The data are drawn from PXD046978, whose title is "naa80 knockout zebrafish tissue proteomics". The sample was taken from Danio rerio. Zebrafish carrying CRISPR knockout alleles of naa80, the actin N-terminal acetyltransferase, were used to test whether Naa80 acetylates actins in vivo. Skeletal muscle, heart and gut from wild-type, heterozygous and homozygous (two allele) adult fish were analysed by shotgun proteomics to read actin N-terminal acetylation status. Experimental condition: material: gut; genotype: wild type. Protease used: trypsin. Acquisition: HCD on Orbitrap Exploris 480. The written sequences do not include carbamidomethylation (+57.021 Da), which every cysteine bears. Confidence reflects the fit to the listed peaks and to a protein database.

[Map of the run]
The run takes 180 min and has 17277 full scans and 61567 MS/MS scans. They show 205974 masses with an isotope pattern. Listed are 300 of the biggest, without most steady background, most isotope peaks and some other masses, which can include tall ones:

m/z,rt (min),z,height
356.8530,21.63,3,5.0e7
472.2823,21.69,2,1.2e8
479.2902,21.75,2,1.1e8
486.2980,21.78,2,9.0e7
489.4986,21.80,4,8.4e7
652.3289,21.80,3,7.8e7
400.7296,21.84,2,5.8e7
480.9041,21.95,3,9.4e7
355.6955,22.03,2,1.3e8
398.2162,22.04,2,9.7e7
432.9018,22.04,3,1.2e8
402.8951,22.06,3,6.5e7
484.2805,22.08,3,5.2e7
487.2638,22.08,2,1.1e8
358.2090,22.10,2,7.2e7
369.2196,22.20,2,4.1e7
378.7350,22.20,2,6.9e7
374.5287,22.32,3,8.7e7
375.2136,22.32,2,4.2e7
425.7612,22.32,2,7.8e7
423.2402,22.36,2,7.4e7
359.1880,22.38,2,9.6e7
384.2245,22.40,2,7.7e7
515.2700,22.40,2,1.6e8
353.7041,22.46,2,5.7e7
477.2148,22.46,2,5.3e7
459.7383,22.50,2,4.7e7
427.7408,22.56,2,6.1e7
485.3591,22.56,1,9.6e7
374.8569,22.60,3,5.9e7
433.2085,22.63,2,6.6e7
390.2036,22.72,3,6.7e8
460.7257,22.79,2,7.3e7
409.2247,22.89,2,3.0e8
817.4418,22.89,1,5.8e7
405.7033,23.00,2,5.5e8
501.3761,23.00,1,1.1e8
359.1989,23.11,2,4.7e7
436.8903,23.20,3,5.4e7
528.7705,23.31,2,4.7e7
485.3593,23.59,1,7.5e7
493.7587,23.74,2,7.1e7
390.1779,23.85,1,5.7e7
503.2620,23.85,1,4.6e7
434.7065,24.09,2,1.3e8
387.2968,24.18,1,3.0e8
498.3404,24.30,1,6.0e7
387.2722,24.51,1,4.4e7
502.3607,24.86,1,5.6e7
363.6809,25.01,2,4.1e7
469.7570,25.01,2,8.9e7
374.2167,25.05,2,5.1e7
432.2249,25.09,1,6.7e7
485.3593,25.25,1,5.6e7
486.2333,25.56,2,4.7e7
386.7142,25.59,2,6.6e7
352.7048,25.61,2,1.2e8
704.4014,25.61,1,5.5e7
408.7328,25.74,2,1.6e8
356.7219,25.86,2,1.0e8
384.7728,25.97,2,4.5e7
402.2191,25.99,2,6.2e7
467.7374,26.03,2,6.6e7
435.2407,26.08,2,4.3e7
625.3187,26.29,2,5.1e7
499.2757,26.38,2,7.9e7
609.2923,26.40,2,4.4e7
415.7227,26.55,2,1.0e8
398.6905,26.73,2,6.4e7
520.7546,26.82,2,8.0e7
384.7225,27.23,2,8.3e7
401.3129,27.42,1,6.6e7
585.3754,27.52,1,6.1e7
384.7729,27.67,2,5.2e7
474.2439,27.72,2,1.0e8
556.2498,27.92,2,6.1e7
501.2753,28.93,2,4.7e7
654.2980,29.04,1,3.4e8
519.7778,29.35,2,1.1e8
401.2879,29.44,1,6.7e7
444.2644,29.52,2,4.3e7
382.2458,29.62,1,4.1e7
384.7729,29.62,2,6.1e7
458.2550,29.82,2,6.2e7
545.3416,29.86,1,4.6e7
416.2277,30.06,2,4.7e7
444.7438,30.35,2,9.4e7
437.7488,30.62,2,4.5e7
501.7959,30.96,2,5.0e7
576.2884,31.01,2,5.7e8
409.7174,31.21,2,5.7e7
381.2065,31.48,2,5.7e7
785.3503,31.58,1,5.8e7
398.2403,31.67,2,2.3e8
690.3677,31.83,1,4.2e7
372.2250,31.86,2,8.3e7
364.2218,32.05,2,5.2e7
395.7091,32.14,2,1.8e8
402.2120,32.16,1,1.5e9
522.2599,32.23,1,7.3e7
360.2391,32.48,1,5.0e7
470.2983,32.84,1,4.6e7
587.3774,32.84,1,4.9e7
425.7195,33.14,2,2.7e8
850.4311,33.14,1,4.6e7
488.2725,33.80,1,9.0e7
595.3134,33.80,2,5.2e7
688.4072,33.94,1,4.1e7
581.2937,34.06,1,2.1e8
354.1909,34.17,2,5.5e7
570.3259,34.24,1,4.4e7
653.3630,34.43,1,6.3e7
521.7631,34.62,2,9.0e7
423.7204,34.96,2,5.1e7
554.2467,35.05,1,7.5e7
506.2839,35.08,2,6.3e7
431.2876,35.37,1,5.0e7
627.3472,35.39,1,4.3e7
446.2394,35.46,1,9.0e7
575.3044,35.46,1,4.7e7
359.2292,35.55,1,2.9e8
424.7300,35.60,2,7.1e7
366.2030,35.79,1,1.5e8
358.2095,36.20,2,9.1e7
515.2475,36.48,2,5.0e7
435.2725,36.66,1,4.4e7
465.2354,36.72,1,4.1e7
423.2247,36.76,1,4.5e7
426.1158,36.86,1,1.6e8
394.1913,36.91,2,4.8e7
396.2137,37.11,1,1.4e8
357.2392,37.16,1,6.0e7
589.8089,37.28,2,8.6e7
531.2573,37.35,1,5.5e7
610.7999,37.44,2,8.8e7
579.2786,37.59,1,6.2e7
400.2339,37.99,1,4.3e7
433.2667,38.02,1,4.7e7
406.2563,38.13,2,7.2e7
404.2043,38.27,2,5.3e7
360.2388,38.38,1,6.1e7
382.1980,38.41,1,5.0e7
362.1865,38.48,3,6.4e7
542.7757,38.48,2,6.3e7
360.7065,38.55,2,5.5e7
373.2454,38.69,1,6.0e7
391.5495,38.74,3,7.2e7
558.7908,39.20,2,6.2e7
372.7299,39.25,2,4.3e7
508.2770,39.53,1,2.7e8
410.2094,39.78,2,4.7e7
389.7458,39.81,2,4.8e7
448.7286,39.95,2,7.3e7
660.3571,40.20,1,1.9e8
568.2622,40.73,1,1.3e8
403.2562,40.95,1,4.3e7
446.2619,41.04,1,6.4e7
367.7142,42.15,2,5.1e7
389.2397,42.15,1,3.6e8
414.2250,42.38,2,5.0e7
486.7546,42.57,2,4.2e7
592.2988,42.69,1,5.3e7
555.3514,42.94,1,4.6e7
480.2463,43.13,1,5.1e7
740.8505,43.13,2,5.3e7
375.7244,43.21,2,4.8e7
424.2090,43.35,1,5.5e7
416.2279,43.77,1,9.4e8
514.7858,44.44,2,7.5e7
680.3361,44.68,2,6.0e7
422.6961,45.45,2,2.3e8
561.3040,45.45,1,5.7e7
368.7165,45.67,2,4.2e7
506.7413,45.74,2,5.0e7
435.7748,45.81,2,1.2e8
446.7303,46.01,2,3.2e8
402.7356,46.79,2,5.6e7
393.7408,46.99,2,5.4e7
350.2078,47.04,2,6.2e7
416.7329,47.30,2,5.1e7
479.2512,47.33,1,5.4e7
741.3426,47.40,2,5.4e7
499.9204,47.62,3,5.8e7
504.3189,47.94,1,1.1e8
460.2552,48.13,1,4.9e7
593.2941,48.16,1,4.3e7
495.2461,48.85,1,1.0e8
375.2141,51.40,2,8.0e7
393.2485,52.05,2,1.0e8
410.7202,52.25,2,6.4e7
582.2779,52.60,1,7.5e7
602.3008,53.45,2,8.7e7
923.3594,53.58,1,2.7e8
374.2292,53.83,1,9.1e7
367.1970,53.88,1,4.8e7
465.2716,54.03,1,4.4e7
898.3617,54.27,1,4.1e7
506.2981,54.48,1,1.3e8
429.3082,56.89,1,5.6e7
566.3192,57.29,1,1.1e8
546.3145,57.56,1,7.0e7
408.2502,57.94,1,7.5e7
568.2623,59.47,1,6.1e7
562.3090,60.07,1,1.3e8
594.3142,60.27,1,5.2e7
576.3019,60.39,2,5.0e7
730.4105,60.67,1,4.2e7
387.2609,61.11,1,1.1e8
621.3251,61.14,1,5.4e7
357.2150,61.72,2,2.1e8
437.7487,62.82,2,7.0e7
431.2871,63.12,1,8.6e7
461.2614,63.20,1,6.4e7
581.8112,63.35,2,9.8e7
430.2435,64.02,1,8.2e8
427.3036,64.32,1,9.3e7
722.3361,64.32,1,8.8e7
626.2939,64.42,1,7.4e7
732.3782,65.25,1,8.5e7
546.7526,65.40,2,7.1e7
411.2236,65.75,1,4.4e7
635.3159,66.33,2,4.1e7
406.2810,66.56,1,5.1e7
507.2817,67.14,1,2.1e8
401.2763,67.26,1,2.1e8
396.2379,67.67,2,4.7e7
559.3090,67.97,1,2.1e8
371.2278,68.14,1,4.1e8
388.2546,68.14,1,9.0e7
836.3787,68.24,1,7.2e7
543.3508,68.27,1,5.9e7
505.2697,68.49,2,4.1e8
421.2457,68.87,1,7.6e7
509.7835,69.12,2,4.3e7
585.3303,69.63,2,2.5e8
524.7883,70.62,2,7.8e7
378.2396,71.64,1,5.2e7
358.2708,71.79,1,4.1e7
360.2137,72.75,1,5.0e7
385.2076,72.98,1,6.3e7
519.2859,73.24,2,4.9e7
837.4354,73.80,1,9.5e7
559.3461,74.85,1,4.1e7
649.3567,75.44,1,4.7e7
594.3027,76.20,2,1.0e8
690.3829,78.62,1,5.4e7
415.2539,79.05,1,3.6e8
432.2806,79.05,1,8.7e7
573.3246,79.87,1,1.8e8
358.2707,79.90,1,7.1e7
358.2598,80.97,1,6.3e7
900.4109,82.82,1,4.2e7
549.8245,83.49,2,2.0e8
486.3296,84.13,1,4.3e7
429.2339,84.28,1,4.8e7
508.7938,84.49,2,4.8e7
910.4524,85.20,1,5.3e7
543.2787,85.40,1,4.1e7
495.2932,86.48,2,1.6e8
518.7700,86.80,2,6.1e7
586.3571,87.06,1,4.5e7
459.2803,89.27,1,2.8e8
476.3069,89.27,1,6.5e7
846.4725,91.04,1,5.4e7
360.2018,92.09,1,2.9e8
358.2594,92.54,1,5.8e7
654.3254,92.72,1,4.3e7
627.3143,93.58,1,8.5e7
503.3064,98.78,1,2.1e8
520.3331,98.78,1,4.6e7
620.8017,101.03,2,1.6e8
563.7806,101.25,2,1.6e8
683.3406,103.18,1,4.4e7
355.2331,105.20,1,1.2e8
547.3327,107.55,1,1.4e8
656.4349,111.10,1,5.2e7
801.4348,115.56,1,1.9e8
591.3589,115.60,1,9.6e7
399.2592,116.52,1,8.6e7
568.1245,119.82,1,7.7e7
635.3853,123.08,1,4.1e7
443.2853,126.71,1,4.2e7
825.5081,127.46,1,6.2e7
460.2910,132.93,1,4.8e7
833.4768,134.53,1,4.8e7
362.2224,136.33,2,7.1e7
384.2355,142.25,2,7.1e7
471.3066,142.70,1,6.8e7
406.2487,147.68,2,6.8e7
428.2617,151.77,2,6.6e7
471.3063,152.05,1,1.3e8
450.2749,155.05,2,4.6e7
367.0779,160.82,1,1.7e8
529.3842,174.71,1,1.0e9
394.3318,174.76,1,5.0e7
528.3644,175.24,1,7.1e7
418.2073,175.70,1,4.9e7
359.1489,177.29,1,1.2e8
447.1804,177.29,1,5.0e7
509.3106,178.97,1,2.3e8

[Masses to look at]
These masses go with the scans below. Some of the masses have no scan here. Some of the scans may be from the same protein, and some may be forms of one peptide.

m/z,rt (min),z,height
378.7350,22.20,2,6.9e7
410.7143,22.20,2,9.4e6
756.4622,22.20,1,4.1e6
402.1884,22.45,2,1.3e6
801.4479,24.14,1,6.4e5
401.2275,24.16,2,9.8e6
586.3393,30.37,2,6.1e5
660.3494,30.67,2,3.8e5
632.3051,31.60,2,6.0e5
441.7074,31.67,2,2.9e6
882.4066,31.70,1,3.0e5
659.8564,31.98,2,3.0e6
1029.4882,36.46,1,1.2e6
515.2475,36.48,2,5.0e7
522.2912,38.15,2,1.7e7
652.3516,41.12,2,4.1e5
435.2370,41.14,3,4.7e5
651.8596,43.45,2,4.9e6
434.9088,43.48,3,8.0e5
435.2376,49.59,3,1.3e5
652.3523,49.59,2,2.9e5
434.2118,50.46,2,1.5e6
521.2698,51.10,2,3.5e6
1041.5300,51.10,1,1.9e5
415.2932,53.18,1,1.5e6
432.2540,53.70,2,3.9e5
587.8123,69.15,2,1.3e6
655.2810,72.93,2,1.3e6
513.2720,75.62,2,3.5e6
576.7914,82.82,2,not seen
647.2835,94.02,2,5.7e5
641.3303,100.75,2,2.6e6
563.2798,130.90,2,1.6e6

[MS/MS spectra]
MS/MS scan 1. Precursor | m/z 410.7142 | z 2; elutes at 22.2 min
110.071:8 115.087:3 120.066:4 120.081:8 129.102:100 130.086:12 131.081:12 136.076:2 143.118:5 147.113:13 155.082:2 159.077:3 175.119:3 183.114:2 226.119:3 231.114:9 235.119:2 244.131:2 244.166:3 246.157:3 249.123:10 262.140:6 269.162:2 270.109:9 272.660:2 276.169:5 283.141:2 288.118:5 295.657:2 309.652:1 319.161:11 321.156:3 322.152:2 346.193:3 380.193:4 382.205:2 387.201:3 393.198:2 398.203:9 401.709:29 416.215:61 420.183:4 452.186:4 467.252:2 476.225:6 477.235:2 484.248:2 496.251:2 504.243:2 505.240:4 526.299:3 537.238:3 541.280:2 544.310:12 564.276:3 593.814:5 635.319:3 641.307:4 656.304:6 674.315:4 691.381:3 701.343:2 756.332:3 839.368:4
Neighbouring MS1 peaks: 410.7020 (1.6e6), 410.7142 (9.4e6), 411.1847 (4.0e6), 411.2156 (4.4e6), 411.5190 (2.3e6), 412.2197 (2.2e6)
Ion assignments: 147.113 is y1 | 262.140 is y2 | 319.161 is y3 | 416.215 is y4 | 544.310 is y5 | 272.660 is y5(2+) | 691.381 is y6 | 346.193 is y6(2+) | 674.315 is b6 | 129.102 is y1-H2O | 130.086 is y1-NH3 | 244.131 is y2-H2O | 398.203 is y4-H2O | 526.299 is y5-H2O | 387.201 is b3-H2O | 541.280 is b5-H2O | 656.304 is b6-H2O | 249.123 is a2 | 401.709 is p-H2O(2+) | 155.082 is internal-PG | 270.109 is internal-PGD | 276.169 is internal-FK | 120.081 is imm(F)
Candidates, best first:
  EFKPGDK [99%]
From: Alcohol dehydrogenase 8b isoform X1 (adh8b, A0AC58H0Q9)

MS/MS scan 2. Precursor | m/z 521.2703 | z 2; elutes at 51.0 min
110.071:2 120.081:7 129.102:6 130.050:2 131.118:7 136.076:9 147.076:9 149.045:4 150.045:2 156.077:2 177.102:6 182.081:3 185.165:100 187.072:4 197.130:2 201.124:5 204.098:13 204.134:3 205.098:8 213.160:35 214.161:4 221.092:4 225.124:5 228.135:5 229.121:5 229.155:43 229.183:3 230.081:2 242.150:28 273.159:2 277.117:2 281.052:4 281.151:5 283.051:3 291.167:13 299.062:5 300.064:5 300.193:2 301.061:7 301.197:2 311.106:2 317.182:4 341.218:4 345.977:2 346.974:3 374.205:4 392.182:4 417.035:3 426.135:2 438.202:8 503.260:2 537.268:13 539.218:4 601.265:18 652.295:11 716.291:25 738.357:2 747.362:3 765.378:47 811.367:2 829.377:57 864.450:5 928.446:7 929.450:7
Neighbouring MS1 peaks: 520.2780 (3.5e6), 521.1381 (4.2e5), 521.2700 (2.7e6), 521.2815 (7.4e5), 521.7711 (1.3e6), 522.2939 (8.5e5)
Ion assignments: 204.134 is y2 | 291.167 is y3 | 438.202 is y4 | 601.265 is y5 | 716.291 is y6 | 829.377 is y7 | 928.446 is y8 | 213.160 is b2 | 129.102 is y1-H2O | 273.159 is y3-H2O | 374.205 is y4-CH4SO | 537.268 is y5-CH4SO | 652.295 is y6-CH4SO | 765.378 is y7-CH4SO | 811.367 is y7-H2O | 864.450 is y8-CH4SO | 185.165 is a2 | 201.124 is internal-LD-CO | 229.121 is internal-LD | 311.106 is internal-YM(+15.99) | 392.182 is internal-LDY | 426.135 is internal-DYM(+15.99) | 539.218 is internal-LDYM(+15.99) | 136.076 is imm(Y) | 214.161 is b2 iso1 | 929.450 is y8 iso1
Candidates, best first:
  LVLDYM(+15.99)SGK [99%]
From: Alcohol dehydrogenase 8b isoform X1 (adh8b, A0AC58H0Q9)

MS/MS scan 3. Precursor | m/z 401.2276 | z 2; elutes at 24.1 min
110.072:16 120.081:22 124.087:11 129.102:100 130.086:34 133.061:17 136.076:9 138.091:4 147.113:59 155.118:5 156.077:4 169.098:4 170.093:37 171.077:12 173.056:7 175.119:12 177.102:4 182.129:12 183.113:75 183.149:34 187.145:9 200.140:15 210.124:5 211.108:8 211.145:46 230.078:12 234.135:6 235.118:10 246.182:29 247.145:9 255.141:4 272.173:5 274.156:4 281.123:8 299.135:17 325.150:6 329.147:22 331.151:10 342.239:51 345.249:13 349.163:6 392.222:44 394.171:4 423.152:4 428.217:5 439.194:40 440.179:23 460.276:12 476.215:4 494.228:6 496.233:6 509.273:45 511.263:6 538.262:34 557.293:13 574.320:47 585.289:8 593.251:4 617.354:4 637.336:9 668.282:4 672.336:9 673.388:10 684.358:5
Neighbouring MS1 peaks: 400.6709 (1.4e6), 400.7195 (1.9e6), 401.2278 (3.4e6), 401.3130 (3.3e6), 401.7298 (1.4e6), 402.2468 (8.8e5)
Ion assignments: 147.113 is y1 | 246.182 is y2 | 345.249 is y3 | 460.276 is y4 | 574.320 is y5 | 673.388 is y6 | 129.102 is y1-H2O | 130.086 is y1-NH3 | 557.293 is y5-NH3 | 210.124 is b2-H2O | 211.108 is b2-NH3 | 325.150 is b3-NH3 | 439.194 is b4-H2O | 440.179 is b4-NH3 | 538.262 is b5-H2O | 637.336 is b6-H2O | 200.140 is a2 | 392.222 is p-H2O(2+) | 329.147 is internal-VND | 428.217 is internal-VNDV
Candidates, best first:
  QVNDVVK [99%]
From: Alcohol dehydrogenase 8b isoform X1 (adh8b, A0AC58H0Q9)

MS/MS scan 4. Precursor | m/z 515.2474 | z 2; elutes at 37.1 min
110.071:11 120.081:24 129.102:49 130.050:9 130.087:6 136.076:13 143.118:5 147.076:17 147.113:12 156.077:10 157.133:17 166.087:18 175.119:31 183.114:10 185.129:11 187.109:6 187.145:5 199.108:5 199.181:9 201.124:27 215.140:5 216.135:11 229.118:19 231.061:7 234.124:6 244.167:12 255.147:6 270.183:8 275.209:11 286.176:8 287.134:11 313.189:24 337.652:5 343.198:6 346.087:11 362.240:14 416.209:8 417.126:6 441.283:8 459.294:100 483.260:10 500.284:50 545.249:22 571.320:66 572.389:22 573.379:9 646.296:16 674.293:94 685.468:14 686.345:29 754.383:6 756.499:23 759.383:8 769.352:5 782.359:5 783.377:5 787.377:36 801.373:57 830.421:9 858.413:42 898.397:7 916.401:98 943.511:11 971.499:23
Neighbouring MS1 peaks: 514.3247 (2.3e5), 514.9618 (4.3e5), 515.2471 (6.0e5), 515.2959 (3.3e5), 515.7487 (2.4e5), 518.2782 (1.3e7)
Ion assignments: 175.119 is y1 | 500.284 is y4 | 571.320 is y5 | 686.345 is y6 | 801.373 is y7 | 916.401 is y8 | 229.118 is b2 | 483.260 is y4-NH3 | 898.397 is y8-H2O | 201.124 is a2 | 346.087 is internal-DDD | 417.126 is internal-DDDA
Candidates, best first:
  IDDDAPLDR [99%]
From: Alcohol dehydrogenase 8b isoform X1 (adh8b, A0AC58H0Q9)
Another precursor seems to contribute: RVCEEIAIIPSKK (3+, m/z 514.96): 147.113 is y1 | 275.209 is y2 | 362.240 is y3 | 416.209 is b3 | 459.294 is y4 | 545.249 is b4 | 674.293 is b5 | 756.499 is y7 | 787.377 is b6 | 858.413 is b7 | 971.499 is b8

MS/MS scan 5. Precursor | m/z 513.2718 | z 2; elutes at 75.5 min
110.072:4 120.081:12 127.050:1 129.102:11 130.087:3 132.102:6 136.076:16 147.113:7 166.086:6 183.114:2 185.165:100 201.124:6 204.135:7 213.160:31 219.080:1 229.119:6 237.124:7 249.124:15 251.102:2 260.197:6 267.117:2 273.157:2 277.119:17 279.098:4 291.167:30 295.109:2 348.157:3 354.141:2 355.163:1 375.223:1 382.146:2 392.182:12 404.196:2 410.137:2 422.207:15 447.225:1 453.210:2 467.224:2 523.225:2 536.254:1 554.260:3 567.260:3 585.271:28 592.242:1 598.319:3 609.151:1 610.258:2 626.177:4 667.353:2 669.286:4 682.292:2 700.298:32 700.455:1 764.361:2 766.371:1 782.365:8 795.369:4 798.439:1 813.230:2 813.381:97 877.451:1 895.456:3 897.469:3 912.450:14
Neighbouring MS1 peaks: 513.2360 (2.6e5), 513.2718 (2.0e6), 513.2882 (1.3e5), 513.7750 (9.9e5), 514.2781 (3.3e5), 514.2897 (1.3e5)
Relative to scan 2, the neutral mass is about 16.00 Da lighter. The peaks in common include that scan's b2, y2 and y3. Moved by the same mass: scan 2's y4 to 422.207, y5 to 585.271, y6 to 700.298, y7 to 813.381, y8 to 912.450.
Ion assignments: 147.113 is y1 | 204.135 is y2 | 291.167 is y3 | 422.207 is y4 | 585.271 is y5 | 700.298 is y6 | 813.381 is y7 | 912.450 is y8 | 213.160 is b2 | 129.102 is y1-H2O | 130.087 is y1-NH3 | 273.157 is y3-H2O | 404.196 is y4-H2O | 567.260 is y5-H2O | 682.292 is y6-H2O | 795.369 is y7-H2O | 185.165 is a2 | 201.124 is internal-LD-CO | 219.080 is internal-MS | 229.119 is internal-LD | 251.102 is internal-DY-CO | 267.117 is internal-YM-CO | 279.098 is internal-DY | 295.109 is internal-YM | 382.146 is internal-YMS | 392.182 is internal-LDY | 410.137 is internal-DYM | 523.225 is internal-LDYM | 136.076 is imm(Y)
Candidates, best first:
  LVLDYMSGK [99%]
From: Alcohol dehydrogenase 8b isoform X1 (adh8b, A0AC58H0Q9)

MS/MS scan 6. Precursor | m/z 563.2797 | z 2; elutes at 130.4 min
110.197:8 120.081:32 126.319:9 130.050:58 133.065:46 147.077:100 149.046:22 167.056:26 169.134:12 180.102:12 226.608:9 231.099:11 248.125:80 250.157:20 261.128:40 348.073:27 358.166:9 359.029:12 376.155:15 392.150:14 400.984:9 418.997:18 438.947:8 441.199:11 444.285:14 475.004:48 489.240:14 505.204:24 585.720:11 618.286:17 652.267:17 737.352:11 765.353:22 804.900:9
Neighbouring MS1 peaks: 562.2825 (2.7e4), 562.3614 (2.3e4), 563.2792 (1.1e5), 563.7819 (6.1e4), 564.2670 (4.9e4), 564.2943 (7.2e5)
Ion assignments: 147.077 is y1 | 248.125 is y2 | 261.128 is b2 | 489.240 is b4 | 618.286 is b5 | 765.353 is b6 | 130.050 is y1-NH3 | 231.099 is y2-NH3 | 737.352 is a6 | 376.155 is internal-M(+15.99)LD | 120.081 is imm(F)
Candidates, best first:
  IM(+15.99)LDEFITQ [99%]
From: Alcohol dehydrogenase 8b isoform X1 (adh8b, A0AC58H0Q9)

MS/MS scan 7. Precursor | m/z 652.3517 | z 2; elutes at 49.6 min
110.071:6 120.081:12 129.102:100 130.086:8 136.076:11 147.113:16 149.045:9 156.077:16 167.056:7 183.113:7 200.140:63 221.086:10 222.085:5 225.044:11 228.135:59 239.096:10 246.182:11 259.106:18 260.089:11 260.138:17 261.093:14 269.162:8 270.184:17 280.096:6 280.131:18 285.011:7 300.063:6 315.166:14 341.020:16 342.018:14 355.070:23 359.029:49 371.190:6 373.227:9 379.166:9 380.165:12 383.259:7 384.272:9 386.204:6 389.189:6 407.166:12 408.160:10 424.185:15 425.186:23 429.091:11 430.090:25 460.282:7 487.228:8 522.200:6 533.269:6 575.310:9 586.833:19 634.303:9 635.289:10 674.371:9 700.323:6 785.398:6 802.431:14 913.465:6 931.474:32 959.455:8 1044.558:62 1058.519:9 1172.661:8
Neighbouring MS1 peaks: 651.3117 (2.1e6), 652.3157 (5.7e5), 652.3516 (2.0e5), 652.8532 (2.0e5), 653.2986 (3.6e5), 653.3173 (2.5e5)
Against scan 3, the neutral mass is about 502.25 Da heavier. Shared peaks include scan 3's y1, y2 and y4.
Ion assignments: 147.113 is y1 | 246.182 is y2 | 460.282 is y4 | 575.310 is y5 | 674.371 is y6 | 802.431 is y7 | 931.474 is y8 | 1044.558 is y9 | 1172.661 is y10 | 586.833 is y10(2+) | 260.138 is b2 | 373.227 is b3 | 959.455 is b8 | 1058.519 is b9 | 129.102 is y1-H2O | 130.086 is y1-NH3 | 785.398 is y7-NH3 | 913.465 is y8-H2O
Candidates, best first:
  MKLEQVN(+0.98)DVVK [98%]
From: Alcohol dehydrogenase 8b isoform X1 (adh8b, A0AC58H0Q9)

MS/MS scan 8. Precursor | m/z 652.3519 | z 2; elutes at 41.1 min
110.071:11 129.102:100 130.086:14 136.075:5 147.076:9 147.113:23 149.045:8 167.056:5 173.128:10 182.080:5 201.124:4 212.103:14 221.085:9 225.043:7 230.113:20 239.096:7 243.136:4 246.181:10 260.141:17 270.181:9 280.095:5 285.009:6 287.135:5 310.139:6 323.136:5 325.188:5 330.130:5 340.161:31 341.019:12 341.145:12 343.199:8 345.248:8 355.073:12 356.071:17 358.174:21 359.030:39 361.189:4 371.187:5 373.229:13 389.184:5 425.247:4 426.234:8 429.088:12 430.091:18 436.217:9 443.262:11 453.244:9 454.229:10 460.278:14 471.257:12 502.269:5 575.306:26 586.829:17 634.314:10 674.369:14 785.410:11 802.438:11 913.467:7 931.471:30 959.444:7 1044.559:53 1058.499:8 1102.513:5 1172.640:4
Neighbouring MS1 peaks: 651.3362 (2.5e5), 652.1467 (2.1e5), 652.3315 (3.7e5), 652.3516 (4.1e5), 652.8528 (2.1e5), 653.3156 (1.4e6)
Same precursor as scan 7, but 8 min earlier. The peaks in common include that scan's y4, y5, y6, y7, y8, y9, y10 and y10(2+).
Ion assignments: 147.113 is y1 | 246.181 is y2 | 345.248 is y3 | 460.278 is y4 | 575.306 is y5 | 674.369 is y6 | 802.438 is y7 | 931.471 is y8 | 1044.559 is y9 | 1172.640 is y10 | 586.829 is y10(2+) | 260.141 is b2 | 373.229 is b3 | 502.269 is b4 | 959.444 is b8 | 1058.499 is b9 | 129.102 is y1-H2O | 130.086 is y1-NH3 | 785.410 is y7-NH3 | 913.467 is y8-H2O | 330.130 is internal-VN(+0.98)D
Candidates, best first:
  MKLEQVN(+0.98)DVVK [99%]
From: Alcohol dehydrogenase 8b isoform X1 (adh8b, A0AC58H0Q9)

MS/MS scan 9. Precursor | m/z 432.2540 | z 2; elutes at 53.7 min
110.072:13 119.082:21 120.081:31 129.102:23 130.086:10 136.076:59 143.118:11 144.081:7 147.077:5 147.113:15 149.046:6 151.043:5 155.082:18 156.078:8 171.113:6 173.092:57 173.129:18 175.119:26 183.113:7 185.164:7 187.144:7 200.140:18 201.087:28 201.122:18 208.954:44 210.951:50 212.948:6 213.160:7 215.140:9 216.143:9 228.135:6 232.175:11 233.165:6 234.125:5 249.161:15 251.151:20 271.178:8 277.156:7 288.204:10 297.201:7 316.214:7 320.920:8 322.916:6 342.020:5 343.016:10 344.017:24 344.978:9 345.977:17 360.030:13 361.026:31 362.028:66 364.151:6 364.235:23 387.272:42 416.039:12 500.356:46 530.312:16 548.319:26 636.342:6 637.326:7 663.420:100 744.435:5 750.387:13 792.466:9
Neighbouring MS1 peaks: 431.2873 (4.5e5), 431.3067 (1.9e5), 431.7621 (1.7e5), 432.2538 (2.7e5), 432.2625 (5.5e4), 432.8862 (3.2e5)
Ion assignments: 175.119 is y1 | 288.204 is y2 | 387.272 is y3 | 500.356 is y4 | 663.420 is y5 | 792.466 is y6 | 201.087 is b2 | 364.151 is b3 | 271.178 is y2-NH3 | 173.092 is a2 | 136.076 is imm(Y)
Candidates, best first:
  AEYIVIR [99%]
From: Alcohol dehydrogenase 8b isoform X1 (adh8b, A0AC58H0Q9)

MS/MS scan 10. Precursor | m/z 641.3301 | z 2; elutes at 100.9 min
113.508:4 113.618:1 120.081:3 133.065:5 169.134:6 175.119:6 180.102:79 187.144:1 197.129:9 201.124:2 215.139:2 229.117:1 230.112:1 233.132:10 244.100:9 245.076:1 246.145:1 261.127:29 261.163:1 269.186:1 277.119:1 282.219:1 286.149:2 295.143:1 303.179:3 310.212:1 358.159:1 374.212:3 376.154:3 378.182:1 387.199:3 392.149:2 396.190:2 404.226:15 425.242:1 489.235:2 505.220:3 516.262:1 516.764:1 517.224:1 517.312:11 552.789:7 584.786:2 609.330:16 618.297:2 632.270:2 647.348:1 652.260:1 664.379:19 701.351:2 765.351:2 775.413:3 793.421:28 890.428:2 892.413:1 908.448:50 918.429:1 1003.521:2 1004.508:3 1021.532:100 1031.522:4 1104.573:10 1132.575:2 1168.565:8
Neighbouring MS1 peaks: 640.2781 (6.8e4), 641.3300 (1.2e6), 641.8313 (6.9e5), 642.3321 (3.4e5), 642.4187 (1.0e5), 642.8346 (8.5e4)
Relative to scan 6, the neutral mass is about 156.10 Da heavier. Shared peaks include that scan's b2, b4 and b6. Moved by the same mass: scan 6's y1 to 303.179 (y2 here), y2 to 404.226 (y3 here).
Ion assignments: 175.119 is y1 | 303.179 is y2 | 404.226 is y3 | 517.312 is y4 | 664.379 is y5 | 793.421 is y6 | 908.448 is y7 | 1021.532 is y8 | 1168.565 is y9 | 584.786 is y9(2+) | 261.127 is b2 | 374.212 is b3 | 489.235 is b4 | 765.351 is b6 | 286.149 is y2-NH3 | 387.199 is y3-NH3 | 647.348 is y5-NH3 | 775.413 is y6-H2O | 1003.521 is y8-H2O | 1004.508 is y8-NH3 | 1104.573 is y9-CH4SO | 552.789 is y9-CH4SO(2+) | 197.129 is b2-CH4SO | 310.212 is b3-CH4SO | 425.242 is b4-CH4SO | 701.351 is b6-CH4SO | 233.132 is a2 | 609.330 is p-CH4SO(2+) | 187.144 is internal-IT-CO | 201.124 is internal-LD-CO | 215.139 is internal-IT | 229.117 is internal-LD | 230.112 is internal-TQ | 245.076 is internal-DE | 277.119 is internal-EF | 358.159 is internal-LDE | 376.154 is internal-M(+15.99)LD | 392.149 is internal-DEF | 120.081 is imm(F)
Candidates, best first:
  IM(+15.99)LDEFITQR [99%]
From: Alcohol dehydrogenase 8b isoform X1 (adh8b, A0AC58H0Q9)

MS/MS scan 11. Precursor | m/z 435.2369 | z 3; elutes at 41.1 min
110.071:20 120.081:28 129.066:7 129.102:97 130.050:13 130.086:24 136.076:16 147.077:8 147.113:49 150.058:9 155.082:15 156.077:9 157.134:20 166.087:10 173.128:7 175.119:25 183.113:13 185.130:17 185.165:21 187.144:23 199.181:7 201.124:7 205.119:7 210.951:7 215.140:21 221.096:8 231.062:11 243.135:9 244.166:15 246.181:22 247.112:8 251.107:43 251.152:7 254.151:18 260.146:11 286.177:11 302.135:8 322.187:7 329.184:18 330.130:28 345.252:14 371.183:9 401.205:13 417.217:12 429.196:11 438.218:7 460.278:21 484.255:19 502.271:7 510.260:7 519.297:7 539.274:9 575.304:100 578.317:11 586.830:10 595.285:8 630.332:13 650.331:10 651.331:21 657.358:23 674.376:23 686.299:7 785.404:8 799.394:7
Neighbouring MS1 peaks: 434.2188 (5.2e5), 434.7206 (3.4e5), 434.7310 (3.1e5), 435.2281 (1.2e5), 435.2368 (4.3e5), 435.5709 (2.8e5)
Same neutral mass as scan 7, in a different charge state, but 8 min earlier. Recurring here: that scan's b2, y1, y2, y4, y5, y6 and y10(2+).
Ion assignments: 147.113 is y1 | 246.181 is y2 | 345.252 is y3 | 173.128 is y3(2+) | 460.278 is y4 | 575.304 is y5 | 674.376 is y6 | 586.830 is y10(2+) | 260.146 is b2 | 502.271 is b4 | 630.332 is b5 | 129.102 is y1-H2O | 130.086 is y1-NH3 | 657.358 is y6-NH3 | 785.404 is y7-NH3 | 578.317 is y10-NH3(2+) | 484.255 is b4-H2O | 330.130 is internal-VN(+0.98)D | 429.196 is internal-VN(+0.98)DV
Candidates, best first:
  MKLEQVN(+0.98)DVVK [99%]
From: Alcohol dehydrogenase 8b isoform X1 (adh8b, A0AC58H0Q9)

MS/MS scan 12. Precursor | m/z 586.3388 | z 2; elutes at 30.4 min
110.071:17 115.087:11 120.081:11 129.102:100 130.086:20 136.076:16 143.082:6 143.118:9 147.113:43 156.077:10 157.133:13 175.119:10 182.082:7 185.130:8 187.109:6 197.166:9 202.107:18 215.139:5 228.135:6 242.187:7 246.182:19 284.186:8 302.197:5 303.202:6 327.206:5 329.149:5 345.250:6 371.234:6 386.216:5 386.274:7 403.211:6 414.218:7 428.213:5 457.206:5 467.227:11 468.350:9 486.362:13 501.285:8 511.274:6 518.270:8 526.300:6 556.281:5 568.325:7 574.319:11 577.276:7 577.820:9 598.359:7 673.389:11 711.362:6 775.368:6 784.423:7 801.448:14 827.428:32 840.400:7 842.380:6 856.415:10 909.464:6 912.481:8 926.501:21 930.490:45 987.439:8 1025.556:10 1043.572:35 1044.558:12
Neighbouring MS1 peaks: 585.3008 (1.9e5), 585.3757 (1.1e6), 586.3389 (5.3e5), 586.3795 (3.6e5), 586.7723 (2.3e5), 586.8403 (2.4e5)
Against scan 3, the neutral mass is about 370.22 Da heavier. Recurring here: that scan's y1, y2, y3, y5 and y6.
Ion assignments: 147.113 is y1 | 246.182 is y2 | 345.250 is y3 | 574.319 is y5 | 673.389 is y6 | 801.448 is y7 | 930.490 is y8 | 1043.572 is y9 | 242.187 is b2 | 371.234 is b3 | 598.359 is b5 | 827.428 is b7 | 414.218 is b7(2+) | 926.501 is b8 | 1025.556 is b9 | 129.102 is y1-H2O | 130.086 is y1-NH3 | 784.423 is y7-NH3 | 912.481 is y8-H2O | 909.464 is b8-NH3 | 577.820 is p-NH3(2+) | 228.135 is internal-QV | 428.213 is internal-VNDV | 457.206 is internal-QVND
Candidates, best first:
  KLEQVNDVVK [99%]
From: Alcohol dehydrogenase 8b isoform X1 (adh8b, A0AC58H0Q9)

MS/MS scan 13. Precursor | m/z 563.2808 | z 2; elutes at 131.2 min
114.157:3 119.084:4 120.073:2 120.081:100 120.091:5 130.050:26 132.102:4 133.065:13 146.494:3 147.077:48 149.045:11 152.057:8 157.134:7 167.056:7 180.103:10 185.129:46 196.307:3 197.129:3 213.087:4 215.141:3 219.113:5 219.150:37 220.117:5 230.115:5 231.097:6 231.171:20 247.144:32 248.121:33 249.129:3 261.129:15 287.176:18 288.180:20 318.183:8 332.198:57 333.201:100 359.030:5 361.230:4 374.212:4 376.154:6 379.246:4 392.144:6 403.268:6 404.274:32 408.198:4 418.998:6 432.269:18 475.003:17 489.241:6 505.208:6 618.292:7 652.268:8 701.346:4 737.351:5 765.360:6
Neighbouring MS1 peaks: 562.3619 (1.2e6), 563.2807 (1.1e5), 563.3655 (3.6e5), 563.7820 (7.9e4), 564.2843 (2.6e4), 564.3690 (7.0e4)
The same precursor as scan 6. Recurring here: that scan's b2, b4, b5, b6, y1 and y2.
Ion assignments: 147.077 is y1 | 248.121 is y2 | 261.129 is b2 | 374.212 is b3 | 489.241 is b4 | 618.292 is b5 | 765.360 is b6 | 130.050 is y1-NH3 | 230.115 is y2-H2O | 231.097 is y2-NH3 | 197.129 is b2-CH4SO | 376.154 is internal-M(+15.99)LD | 120.081 is imm(F)
Candidates, best first:
  IM(+15.99)LDEFITQ [99%]
From: Alcohol dehydrogenase 8b isoform X1 (adh8b, A0AC58H0Q9)

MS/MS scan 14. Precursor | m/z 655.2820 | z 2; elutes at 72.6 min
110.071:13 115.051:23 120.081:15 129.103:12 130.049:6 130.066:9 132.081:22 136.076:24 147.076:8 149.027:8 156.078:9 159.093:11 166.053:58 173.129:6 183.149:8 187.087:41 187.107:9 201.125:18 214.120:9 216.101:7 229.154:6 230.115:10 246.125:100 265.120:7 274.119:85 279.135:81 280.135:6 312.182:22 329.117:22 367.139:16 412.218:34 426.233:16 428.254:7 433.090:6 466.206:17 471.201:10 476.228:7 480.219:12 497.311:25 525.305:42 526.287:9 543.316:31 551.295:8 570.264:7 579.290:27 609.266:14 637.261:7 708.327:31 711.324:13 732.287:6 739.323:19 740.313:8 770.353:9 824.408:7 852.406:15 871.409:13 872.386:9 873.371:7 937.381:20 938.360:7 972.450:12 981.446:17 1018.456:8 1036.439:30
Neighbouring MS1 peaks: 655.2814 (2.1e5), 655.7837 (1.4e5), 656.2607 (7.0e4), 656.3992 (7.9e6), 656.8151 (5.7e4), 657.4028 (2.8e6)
Ion assignments: 166.053 is y1 | 329.117 is y2 | 937.381 is y7 | 1036.439 is y8 | 274.119 is b2 | 739.323 is b6 | 852.406 is b7 | 981.446 is b8 | 265.120 is y2-CH4SO | 873.371 is y7-CH4SO | 972.450 is y8-CH4SO | 246.125 is a2 | 711.324 is a6 | 824.408 is a7 | 367.139 is internal-NDH | 466.206 is internal-VNDH | 480.219 is internal-NDHI | 110.071 is imm(H) | 136.076 is imm(Y) | 159.093 is imm(W)
Candidates, best first:
  SWVNDHIEYM(+15.99) [99%]
From: Alcohol dehydrogenase 8b isoform X1 (adh8b, A0AC58H0Q9)

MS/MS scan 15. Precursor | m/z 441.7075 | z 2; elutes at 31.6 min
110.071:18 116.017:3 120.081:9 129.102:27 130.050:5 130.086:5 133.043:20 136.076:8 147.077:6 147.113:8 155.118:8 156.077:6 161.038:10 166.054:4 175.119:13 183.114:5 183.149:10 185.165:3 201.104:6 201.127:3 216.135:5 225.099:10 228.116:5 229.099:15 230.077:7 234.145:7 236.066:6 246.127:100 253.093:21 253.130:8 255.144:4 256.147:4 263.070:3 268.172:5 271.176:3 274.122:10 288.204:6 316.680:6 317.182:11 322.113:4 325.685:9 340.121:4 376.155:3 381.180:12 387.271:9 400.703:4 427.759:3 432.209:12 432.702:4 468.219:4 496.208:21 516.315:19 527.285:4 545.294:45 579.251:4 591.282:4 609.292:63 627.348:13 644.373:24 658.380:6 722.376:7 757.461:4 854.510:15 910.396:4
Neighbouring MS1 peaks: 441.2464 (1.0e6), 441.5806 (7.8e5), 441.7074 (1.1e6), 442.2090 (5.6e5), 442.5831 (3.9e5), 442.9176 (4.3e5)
Ion assignments: 147.113 is y1 | 234.145 is y2 | 381.180 is y3 | 496.208 is y4 | 609.292 is y5 | 722.376 is y6 | 274.122 is b2 | 129.102 is y1-H2O | 130.086 is y1-NH3 | 216.135 is y2-H2O | 317.182 is y3-CH4SO | 432.209 is y4-CH4SO | 545.294 is y5-CH4SO | 591.282 is y5-H2O | 658.380 is y6-CH4SO | 133.043 is a1 | 246.127 is a2 | 432.702 is p-H2O(2+) | 376.155 is internal-LDM(+15.99)
Candidates, best first:
  CILDM(+15.99)SK [99%]
From: Alcohol dehydrogenase 8b isoform X1 (adh8b, A0AC58H0Q9)

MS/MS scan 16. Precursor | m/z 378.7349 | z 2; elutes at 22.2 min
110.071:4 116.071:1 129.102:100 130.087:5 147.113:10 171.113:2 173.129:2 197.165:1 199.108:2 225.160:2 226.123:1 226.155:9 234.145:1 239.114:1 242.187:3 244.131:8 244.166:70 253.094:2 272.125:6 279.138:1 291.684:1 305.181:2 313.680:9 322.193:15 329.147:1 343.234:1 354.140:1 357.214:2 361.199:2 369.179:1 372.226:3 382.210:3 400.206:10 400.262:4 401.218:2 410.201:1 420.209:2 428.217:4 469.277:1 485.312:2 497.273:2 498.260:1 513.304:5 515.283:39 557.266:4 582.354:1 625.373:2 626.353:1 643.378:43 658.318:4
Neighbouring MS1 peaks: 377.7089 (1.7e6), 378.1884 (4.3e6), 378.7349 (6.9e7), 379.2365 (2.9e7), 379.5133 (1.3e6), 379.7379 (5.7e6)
Ion assignments: 147.113 is y1 | 244.166 is y2 | 343.234 is y3 | 515.283 is y5 | 643.378 is y6 | 322.193 is y6(2+) | 242.187 is b2 | 357.214 is b3 | 513.304 is b5 | 129.102 is y1-H2O | 130.087 is y1-NH3 | 226.155 is y2-H2O | 497.273 is y5-H2O | 498.260 is y5-NH3 | 625.373 is y6-H2O | 626.353 is y6-NH3 | 313.680 is y6-NH3(2+) | 225.160 is b2-NH3 | 199.108 is b4-NH3(2+) | 485.312 is a5 | 244.131 is internal-KD | 272.125 is internal-DGV | 369.179 is internal-DGVP
Candidates, best first:
  IKDGVPK [95%]
From: Alcohol dehydrogenase 8b isoform X1 (adh8b, A0AC58H0Q9)

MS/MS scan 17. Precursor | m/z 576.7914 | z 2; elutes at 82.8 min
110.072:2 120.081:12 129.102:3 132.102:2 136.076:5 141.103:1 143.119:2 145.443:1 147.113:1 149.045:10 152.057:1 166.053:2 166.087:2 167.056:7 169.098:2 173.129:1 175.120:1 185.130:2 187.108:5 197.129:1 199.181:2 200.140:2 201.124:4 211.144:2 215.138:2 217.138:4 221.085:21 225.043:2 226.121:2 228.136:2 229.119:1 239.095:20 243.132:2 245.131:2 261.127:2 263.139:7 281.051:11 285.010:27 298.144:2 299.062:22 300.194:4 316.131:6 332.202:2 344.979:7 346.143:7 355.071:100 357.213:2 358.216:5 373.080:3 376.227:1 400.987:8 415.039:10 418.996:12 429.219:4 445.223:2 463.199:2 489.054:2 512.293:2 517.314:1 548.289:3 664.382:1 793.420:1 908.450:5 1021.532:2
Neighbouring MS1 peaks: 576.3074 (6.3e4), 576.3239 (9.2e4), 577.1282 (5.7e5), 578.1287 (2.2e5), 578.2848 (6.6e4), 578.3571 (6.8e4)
Relative to scan 10, the neutral mass is about 129.08 Da lighter. Recurring here: scan 10's y1, y4, y5, y6, y7 and y8. Shifted by that mass: scan 10's b3 to 245.131 (b2 here).
Ion assignments: 175.120 is y1 | 517.314 is y4 | 664.382 is y5 | 793.420 is y6 | 908.450 is y7 | 1021.532 is y8 | 245.131 is b2 | 217.138 is a2 | 120.081 is imm(F)
Candidates, best first:
  MLDEFITQR [90%]
From: Alcohol dehydrogenase 8b isoform X1 (adh8b, A0AC58H0Q9)

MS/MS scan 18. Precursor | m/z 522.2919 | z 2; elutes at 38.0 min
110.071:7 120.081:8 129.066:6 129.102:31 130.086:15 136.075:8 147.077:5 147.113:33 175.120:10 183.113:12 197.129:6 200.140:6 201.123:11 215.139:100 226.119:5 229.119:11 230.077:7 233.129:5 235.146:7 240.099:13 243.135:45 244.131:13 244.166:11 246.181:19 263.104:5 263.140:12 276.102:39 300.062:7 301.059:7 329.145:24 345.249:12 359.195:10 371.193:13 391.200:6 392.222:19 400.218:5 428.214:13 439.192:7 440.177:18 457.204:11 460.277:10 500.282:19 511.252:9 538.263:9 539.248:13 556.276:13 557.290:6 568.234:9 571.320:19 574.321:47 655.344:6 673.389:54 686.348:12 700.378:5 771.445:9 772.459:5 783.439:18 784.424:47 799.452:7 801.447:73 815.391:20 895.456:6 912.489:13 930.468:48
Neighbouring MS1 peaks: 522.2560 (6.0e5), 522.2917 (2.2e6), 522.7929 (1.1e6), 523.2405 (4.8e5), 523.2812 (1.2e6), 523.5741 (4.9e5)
Compared with scan 12, the neutral mass is about 128.09 Da lighter. The peaks in common include scan 12's y1, y2, y3, y5, y6 and y7. Shifted by that mass: that scan's b3 to 243.135 (b2 here).
Ion assignments: 147.113 is y1 | 246.181 is y2 | 345.249 is y3 | 460.277 is y4 | 574.321 is y5 | 673.389 is y6 | 801.447 is y7 | 243.135 is b2 | 371.193 is b3 | 129.102 is y1-H2O | 130.086 is y1-NH3 | 557.290 is y5-NH3 | 783.439 is y7-H2O | 784.424 is y7-NH3 | 392.222 is y7-H2O(2+) | 215.139 is a2 | 230.077 is internal-ND | 329.145 is internal-VND | 428.214 is internal-VNDV | 457.204 is internal-QVND
Candidates, best first:
  LEQVNDVVK [99%]
From: Alcohol dehydrogenase 8b isoform X1 (adh8b, A0AC58H0Q9)

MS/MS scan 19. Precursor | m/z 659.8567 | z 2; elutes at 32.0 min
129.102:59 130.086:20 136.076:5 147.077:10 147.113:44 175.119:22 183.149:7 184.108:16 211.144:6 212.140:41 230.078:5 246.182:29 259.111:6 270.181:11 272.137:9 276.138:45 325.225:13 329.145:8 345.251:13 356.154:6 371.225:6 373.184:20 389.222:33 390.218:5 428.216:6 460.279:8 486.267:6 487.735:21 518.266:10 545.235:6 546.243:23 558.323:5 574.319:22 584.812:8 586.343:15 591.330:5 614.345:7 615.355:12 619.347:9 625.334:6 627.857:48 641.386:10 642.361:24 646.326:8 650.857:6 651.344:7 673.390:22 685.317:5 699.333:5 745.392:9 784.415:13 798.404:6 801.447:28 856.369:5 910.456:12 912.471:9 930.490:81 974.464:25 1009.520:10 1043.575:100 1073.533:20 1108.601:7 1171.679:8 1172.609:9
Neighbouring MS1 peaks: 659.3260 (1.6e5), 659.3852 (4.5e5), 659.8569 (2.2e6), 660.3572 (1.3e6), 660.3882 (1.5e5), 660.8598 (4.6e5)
Against scan 8, this peptide measures about 15.01 Da heavier. The peaks in common include scan 8's y1, y2, y3 and y4. Moved by the same mass: scan 8's b8 to 974.464.
Ion assignments: 147.113 is y1 | 246.182 is y2 | 345.251 is y3 | 460.279 is y4 | 574.319 is y5 | 673.390 is y6 | 801.447 is y7 | 930.490 is y8 | 1043.575 is y9 | 1171.679 is y10 | 586.343 is y10(2+) | 276.138 is b2 | 389.222 is b3 | 518.266 is b4 | 646.326 is b5 | 745.392 is b6 | 974.464 is b8 | 487.735 is b8(2+) | 1073.533 is b9 | 1172.609 is b10 | 129.102 is y1-H2O | 130.086 is y1-NH3 | 784.415 is y7-NH3 | 212.140 is b2-CH4SO | 259.111 is b2-NH3 | 325.225 is b3-CH4SO | 1108.601 is b10-CH4SO | 627.857 is p-CH4SO(2+) | 650.857 is p-H2O(2+) | 651.344 is p-NH3(2+) | 230.078 is internal-ND | 329.145 is internal-VND | 428.216 is internal-VNDV
Candidates, best first:
  M(+15.99)KLEQVNDVVK [99%]
From: Alcohol dehydrogenase 8b isoform X1 (adh8b, A0AC58H0Q9)

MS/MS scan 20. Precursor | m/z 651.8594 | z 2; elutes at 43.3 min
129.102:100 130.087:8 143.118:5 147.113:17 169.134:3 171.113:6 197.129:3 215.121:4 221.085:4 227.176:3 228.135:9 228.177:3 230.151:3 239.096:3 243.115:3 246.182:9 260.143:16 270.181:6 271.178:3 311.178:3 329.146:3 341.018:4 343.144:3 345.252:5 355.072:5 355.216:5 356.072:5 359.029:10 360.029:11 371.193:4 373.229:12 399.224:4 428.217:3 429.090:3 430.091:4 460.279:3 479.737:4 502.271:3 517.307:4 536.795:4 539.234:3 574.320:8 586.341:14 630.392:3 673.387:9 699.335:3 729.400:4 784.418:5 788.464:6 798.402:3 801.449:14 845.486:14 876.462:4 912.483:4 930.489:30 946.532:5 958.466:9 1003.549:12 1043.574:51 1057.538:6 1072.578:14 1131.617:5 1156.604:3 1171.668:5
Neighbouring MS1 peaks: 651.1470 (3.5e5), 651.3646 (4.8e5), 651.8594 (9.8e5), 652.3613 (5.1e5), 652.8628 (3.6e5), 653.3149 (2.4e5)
Relative to scan 7, this peptide measures about 0.98 Da lighter. Recurring here: that scan's b2, b3, y1, y2 and y4. Shifted by that mass: that scan's b8 to 958.466, b9 to 1057.538, y5 to 574.320, y6 to 673.387, y7 to 801.449.
Ion assignments: 147.113 is y1 | 246.182 is y2 | 345.252 is y3 | 460.279 is y4 | 574.320 is y5 | 673.387 is y6 | 801.449 is y7 | 930.489 is y8 | 1043.574 is y9 | 1171.668 is y10 | 586.341 is y10(2+) | 260.143 is b2 | 373.229 is b3 | 502.271 is b4 | 729.400 is b6 | 958.466 is b8 | 479.737 is b8(2+) | 1057.538 is b9 | 1156.604 is b10 | 129.102 is y1-H2O | 130.087 is y1-NH3 | 784.418 is y7-NH3 | 912.483 is y8-H2O | 243.115 is b2-NH3 | 355.216 is b3-H2O | 228.135 is internal-QV | 329.146 is internal-VND | 371.193 is internal-LEQ | 428.217 is internal-VNDV
Candidates, best first:
  MKLEQVNDVVK [99%]
From: Alcohol dehydrogenase 8b isoform X1 (adh8b, A0AC58H0Q9)

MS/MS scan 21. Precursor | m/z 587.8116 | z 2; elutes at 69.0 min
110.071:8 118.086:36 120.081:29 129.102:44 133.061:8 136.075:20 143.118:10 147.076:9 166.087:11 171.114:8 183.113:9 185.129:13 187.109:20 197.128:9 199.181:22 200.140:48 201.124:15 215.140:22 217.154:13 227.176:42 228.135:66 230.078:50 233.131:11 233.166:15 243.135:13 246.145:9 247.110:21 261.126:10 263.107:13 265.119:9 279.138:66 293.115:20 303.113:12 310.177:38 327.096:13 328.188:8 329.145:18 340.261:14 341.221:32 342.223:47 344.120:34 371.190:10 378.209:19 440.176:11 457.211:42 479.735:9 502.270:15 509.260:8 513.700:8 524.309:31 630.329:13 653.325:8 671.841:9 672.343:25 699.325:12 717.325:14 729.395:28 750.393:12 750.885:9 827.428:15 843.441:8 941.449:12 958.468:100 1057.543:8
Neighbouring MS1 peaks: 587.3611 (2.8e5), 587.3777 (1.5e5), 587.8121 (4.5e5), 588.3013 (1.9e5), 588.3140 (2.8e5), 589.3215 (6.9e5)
Compared with scan 20, this peptide measures about 128.10 Da lighter. The peaks in common include that scan's b4, b6, b8, b8(2+) and b9. Shifted by that mass: that scan's y2 to 118.086 (y1 here), y3 to 217.154 (y2 here).
Ion assignments: 118.086 is y1 | 217.154 is y2 | 502.270 is b4 | 630.329 is b5 | 729.395 is b6 | 843.441 is b7 | 958.468 is b8 | 479.735 is b8(2+) | 1057.543 is b9 | 941.449 is b8-NH3
Candidates, best first:
  MKLEQVNDVV [99%]
From: Alcohol dehydrogenase 8b isoform X1 (adh8b, A0AC58H0Q9)

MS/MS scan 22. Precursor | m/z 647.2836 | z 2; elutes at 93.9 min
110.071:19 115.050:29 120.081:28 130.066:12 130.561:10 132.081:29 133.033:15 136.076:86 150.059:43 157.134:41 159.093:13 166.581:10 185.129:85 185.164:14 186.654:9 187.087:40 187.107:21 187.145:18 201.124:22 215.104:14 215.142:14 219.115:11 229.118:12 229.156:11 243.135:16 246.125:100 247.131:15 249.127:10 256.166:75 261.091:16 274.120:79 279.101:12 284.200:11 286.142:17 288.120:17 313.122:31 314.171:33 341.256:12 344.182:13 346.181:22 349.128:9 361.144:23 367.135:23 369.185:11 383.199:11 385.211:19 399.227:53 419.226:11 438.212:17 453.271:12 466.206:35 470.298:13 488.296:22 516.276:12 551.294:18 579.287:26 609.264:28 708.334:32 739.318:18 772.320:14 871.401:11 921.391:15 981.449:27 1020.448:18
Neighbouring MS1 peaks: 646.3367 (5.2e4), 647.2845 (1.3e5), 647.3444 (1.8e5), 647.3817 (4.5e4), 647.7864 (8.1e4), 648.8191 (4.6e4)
Relative to scan 14, this peptide measures about 16.00 Da lighter. Shared peaks include scan 14's b2, b6 and b8. Shifted by that mass: scan 14's y1 to 150.059, y2 to 313.122, y8 to 1020.448.
Ion assignments: 150.059 is y1 | 313.122 is y2 | 1020.448 is y8 | 274.120 is b2 | 739.318 is b6 | 981.449 is b8 | 246.125 is a2 | 367.135 is internal-NDH | 466.206 is internal-VNDH | 110.071 is imm(H) | 136.076 is imm(Y) | 159.093 is imm(W)
Candidates, best first:
  SWVNDHIEYM [99%]
From: Alcohol dehydrogenase 8b isoform X1 (adh8b, A0AC58H0Q9)

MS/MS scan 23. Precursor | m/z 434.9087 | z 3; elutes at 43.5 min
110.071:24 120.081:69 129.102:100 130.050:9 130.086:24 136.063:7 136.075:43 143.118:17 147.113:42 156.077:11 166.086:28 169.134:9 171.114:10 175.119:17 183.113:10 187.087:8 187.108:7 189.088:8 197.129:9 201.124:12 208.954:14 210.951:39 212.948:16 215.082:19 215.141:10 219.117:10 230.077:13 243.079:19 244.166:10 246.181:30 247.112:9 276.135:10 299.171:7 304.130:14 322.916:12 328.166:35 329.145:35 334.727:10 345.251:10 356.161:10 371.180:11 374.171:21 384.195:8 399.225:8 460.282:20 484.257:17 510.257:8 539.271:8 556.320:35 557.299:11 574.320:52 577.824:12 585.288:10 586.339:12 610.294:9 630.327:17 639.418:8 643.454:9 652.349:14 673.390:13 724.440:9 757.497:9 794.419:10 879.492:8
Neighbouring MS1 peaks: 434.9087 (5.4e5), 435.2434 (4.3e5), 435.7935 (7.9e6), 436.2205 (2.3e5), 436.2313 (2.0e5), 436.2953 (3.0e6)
The same neutral mass as scan 20, at another charge and at about the same time. Shared peaks include scan 20's y1, y2, y3, y4, y5, y6 and y10(2+).
Ion assignments: 147.113 is y1 | 246.181 is y2 | 345.251 is y3 | 460.282 is y4 | 574.320 is y5 | 673.390 is y6 | 586.339 is y10(2+) | 630.327 is b5 | 129.102 is y1-H2O | 130.086 is y1-NH3 | 557.299 is y5-NH3 | 577.824 is y10-NH3(2+) | 484.257 is b4-H2O | 329.145 is internal-VND
Candidates, best first:
  MKLEQVNDVVK [99%]
From: Alcohol dehydrogenase 8b isoform X1 (adh8b, A0AC58H0Q9)

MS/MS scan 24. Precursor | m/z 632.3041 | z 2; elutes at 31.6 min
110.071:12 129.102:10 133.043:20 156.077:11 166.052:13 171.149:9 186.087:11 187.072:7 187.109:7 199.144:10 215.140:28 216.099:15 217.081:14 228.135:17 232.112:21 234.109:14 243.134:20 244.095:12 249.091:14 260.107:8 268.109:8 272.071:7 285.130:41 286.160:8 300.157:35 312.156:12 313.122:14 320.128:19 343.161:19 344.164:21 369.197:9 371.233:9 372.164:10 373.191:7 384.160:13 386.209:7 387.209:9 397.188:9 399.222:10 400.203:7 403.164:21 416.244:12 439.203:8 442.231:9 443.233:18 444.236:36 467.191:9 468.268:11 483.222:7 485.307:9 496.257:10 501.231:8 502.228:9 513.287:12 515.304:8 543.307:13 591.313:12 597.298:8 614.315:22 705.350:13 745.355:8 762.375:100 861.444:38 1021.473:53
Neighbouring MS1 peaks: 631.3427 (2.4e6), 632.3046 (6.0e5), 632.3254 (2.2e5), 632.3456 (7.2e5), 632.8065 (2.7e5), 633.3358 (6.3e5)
Ion assignments: 591.313 is y5 | 705.350 is y6 | 762.375 is y7 | 861.444 is y8 | 1021.473 is y9 | 243.134 is b2 | 403.164 is b3 | 502.228 is b4 | 745.355 is y7-NH3 | 215.140 is a2 | 133.043 is imm(C(cam))
Candidates, best first:
  LECVGNTEVSR [99%]
From: Alcohol dehydrogenase 8b isoform X1 (adh8b, A0AC58H0Q9)

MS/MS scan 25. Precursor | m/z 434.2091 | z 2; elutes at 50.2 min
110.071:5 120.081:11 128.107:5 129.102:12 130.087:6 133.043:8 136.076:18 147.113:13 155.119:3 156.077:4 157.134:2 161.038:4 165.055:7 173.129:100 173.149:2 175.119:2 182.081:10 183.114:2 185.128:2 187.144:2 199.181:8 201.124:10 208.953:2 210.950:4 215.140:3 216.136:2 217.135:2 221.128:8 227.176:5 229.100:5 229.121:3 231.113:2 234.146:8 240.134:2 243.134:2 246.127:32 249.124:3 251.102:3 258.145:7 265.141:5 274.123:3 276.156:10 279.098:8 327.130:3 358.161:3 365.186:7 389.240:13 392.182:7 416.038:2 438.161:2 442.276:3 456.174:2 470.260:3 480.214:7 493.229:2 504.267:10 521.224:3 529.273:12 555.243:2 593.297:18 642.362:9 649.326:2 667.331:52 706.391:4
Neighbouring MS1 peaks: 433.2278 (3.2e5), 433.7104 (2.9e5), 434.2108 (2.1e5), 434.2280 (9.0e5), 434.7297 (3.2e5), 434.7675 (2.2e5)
Ion assignments: 147.113 is y1 | 234.146 is y2 | 365.186 is y3 | 480.214 is y4 | 593.297 is y5 | 274.123 is b2 | 129.102 is y1-H2O | 130.087 is y1-NH3 | 216.136 is y2-H2O | 133.043 is a1 | 246.127 is a2
Candidates, best first:
  CILDMSK isolated at M+1 [90%]
From: Alcohol dehydrogenase 8b isoform X1 (adh8b, A0AC58H0Q9)

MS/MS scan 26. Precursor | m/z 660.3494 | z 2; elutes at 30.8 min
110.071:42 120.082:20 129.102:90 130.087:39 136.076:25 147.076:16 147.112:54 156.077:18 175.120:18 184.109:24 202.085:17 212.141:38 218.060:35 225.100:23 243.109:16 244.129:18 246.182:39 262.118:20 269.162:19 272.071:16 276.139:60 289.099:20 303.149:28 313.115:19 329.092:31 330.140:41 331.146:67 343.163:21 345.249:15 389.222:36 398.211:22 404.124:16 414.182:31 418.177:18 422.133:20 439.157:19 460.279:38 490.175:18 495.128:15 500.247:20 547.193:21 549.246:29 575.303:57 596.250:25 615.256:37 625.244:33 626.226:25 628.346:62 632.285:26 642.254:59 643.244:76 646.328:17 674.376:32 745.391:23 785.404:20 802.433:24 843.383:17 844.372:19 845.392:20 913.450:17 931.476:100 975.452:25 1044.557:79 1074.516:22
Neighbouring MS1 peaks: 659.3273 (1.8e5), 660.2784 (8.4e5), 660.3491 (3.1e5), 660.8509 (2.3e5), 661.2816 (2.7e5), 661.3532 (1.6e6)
Against scan 19, the neutral mass is about 0.99 Da heavier. Shared peaks include that scan's b2, b3, b5, b6, y1, y2, y3 and y4. Shifted by that mass: scan 19's b8 to 975.452, b9 to 1074.516, y5 to 575.303, y6 to 674.376, y7 to 802.433.
Ion assignments: 147.112 is y1 | 246.182 is y2 | 345.249 is y3 | 460.279 is y4 | 575.303 is y5 | 674.376 is y6 | 802.433 is y7 | 931.476 is y8 | 1044.557 is y9 | 276.139 is b2 | 389.222 is b3 | 646.328 is b5 | 745.391 is b6 | 975.452 is b8 | 1074.516 is b9 | 129.102 is y1-H2O | 130.087 is y1-NH3 | 785.404 is y7-NH3 | 913.450 is y8-H2O | 212.141 is b2-CH4SO | 500.247 is b4-H2O | 843.383 is b7-NH3 | 628.346 is p-CH4SO(2+) | 343.163 is internal-QVN(+0.98)
Candidates, best first:
  M(+15.99)KLEQVN(+0.98)DVVK [99%]
From: Alcohol dehydrogenase 8b isoform X1 (adh8b, A0AC58H0Q9)

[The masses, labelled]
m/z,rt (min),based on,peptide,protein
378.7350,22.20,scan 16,IKDGVPK,adh8b
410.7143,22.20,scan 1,EFKPGDK,adh8b
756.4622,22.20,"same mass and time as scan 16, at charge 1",IKDGVPK,adh8b
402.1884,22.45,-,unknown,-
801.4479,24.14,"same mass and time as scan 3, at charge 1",QVNDVVK,adh8b
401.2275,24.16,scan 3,QVNDVVK,adh8b
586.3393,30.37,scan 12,KLEQVNDVVK,adh8b
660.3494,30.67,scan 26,M(+15.99)KLEQVN(+0.98)DVVK,adh8b
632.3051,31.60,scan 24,LECVGNTEVSR,adh8b
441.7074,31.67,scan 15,CILDM(+15.99)SK,adh8b
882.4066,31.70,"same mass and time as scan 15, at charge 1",CILDM(+15.99)SK,adh8b
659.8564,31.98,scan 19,M(+15.99)KLEQVNDVVK,adh8b
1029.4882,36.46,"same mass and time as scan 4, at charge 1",IDDDAPLDR,adh8b
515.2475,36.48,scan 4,IDDDAPLDR,adh8b
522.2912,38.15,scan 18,LEQVNDVVK,adh8b
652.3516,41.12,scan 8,MKLEQVN(+0.98)DVVK,adh8b
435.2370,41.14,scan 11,MKLEQVN(+0.98)DVVK,adh8b
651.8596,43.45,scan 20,MKLEQVNDVVK,adh8b
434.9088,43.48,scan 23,MKLEQVNDVVK,adh8b
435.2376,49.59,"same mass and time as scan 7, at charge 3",MKLEQVN(+0.98)DVVK,adh8b
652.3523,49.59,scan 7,MKLEQVN(+0.98)DVVK,adh8b
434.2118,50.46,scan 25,CILDMSK isolated at M+1,adh8b
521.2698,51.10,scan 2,LVLDYM(+15.99)SGK,adh8b
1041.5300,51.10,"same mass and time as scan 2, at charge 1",LVLDYM(+15.99)SGK,adh8b
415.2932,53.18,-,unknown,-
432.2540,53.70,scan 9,AEYIVIR,adh8b
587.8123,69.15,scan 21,MKLEQVNDVV,adh8b
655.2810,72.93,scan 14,SWVNDHIEYM(+15.99),adh8b
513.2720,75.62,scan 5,LVLDYMSGK,adh8b
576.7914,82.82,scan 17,MLDEFITQR,adh8b
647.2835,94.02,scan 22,SWVNDHIEYM,adh8b
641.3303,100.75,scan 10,IM(+15.99)LDEFITQR,adh8b
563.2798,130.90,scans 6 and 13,IM(+15.99)LDEFITQ,adh8b

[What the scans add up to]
- Scans 1, 2, 3, 4, 5, 6, 7, 8, 9, 10, 11, 12, 13, 14, 15, 16, 17, 18, 19, 20, 21, 22, 23, 24, 25 and 26: 16 peptides of Alcohol dehydrogenase 8b isoform X1 (adh8b, A0AC58H0Q9). These scans cover residues 84-90, 116-125, 149-155, 162-170, 268-278, 324-360 and 370-376 of its 376 residues.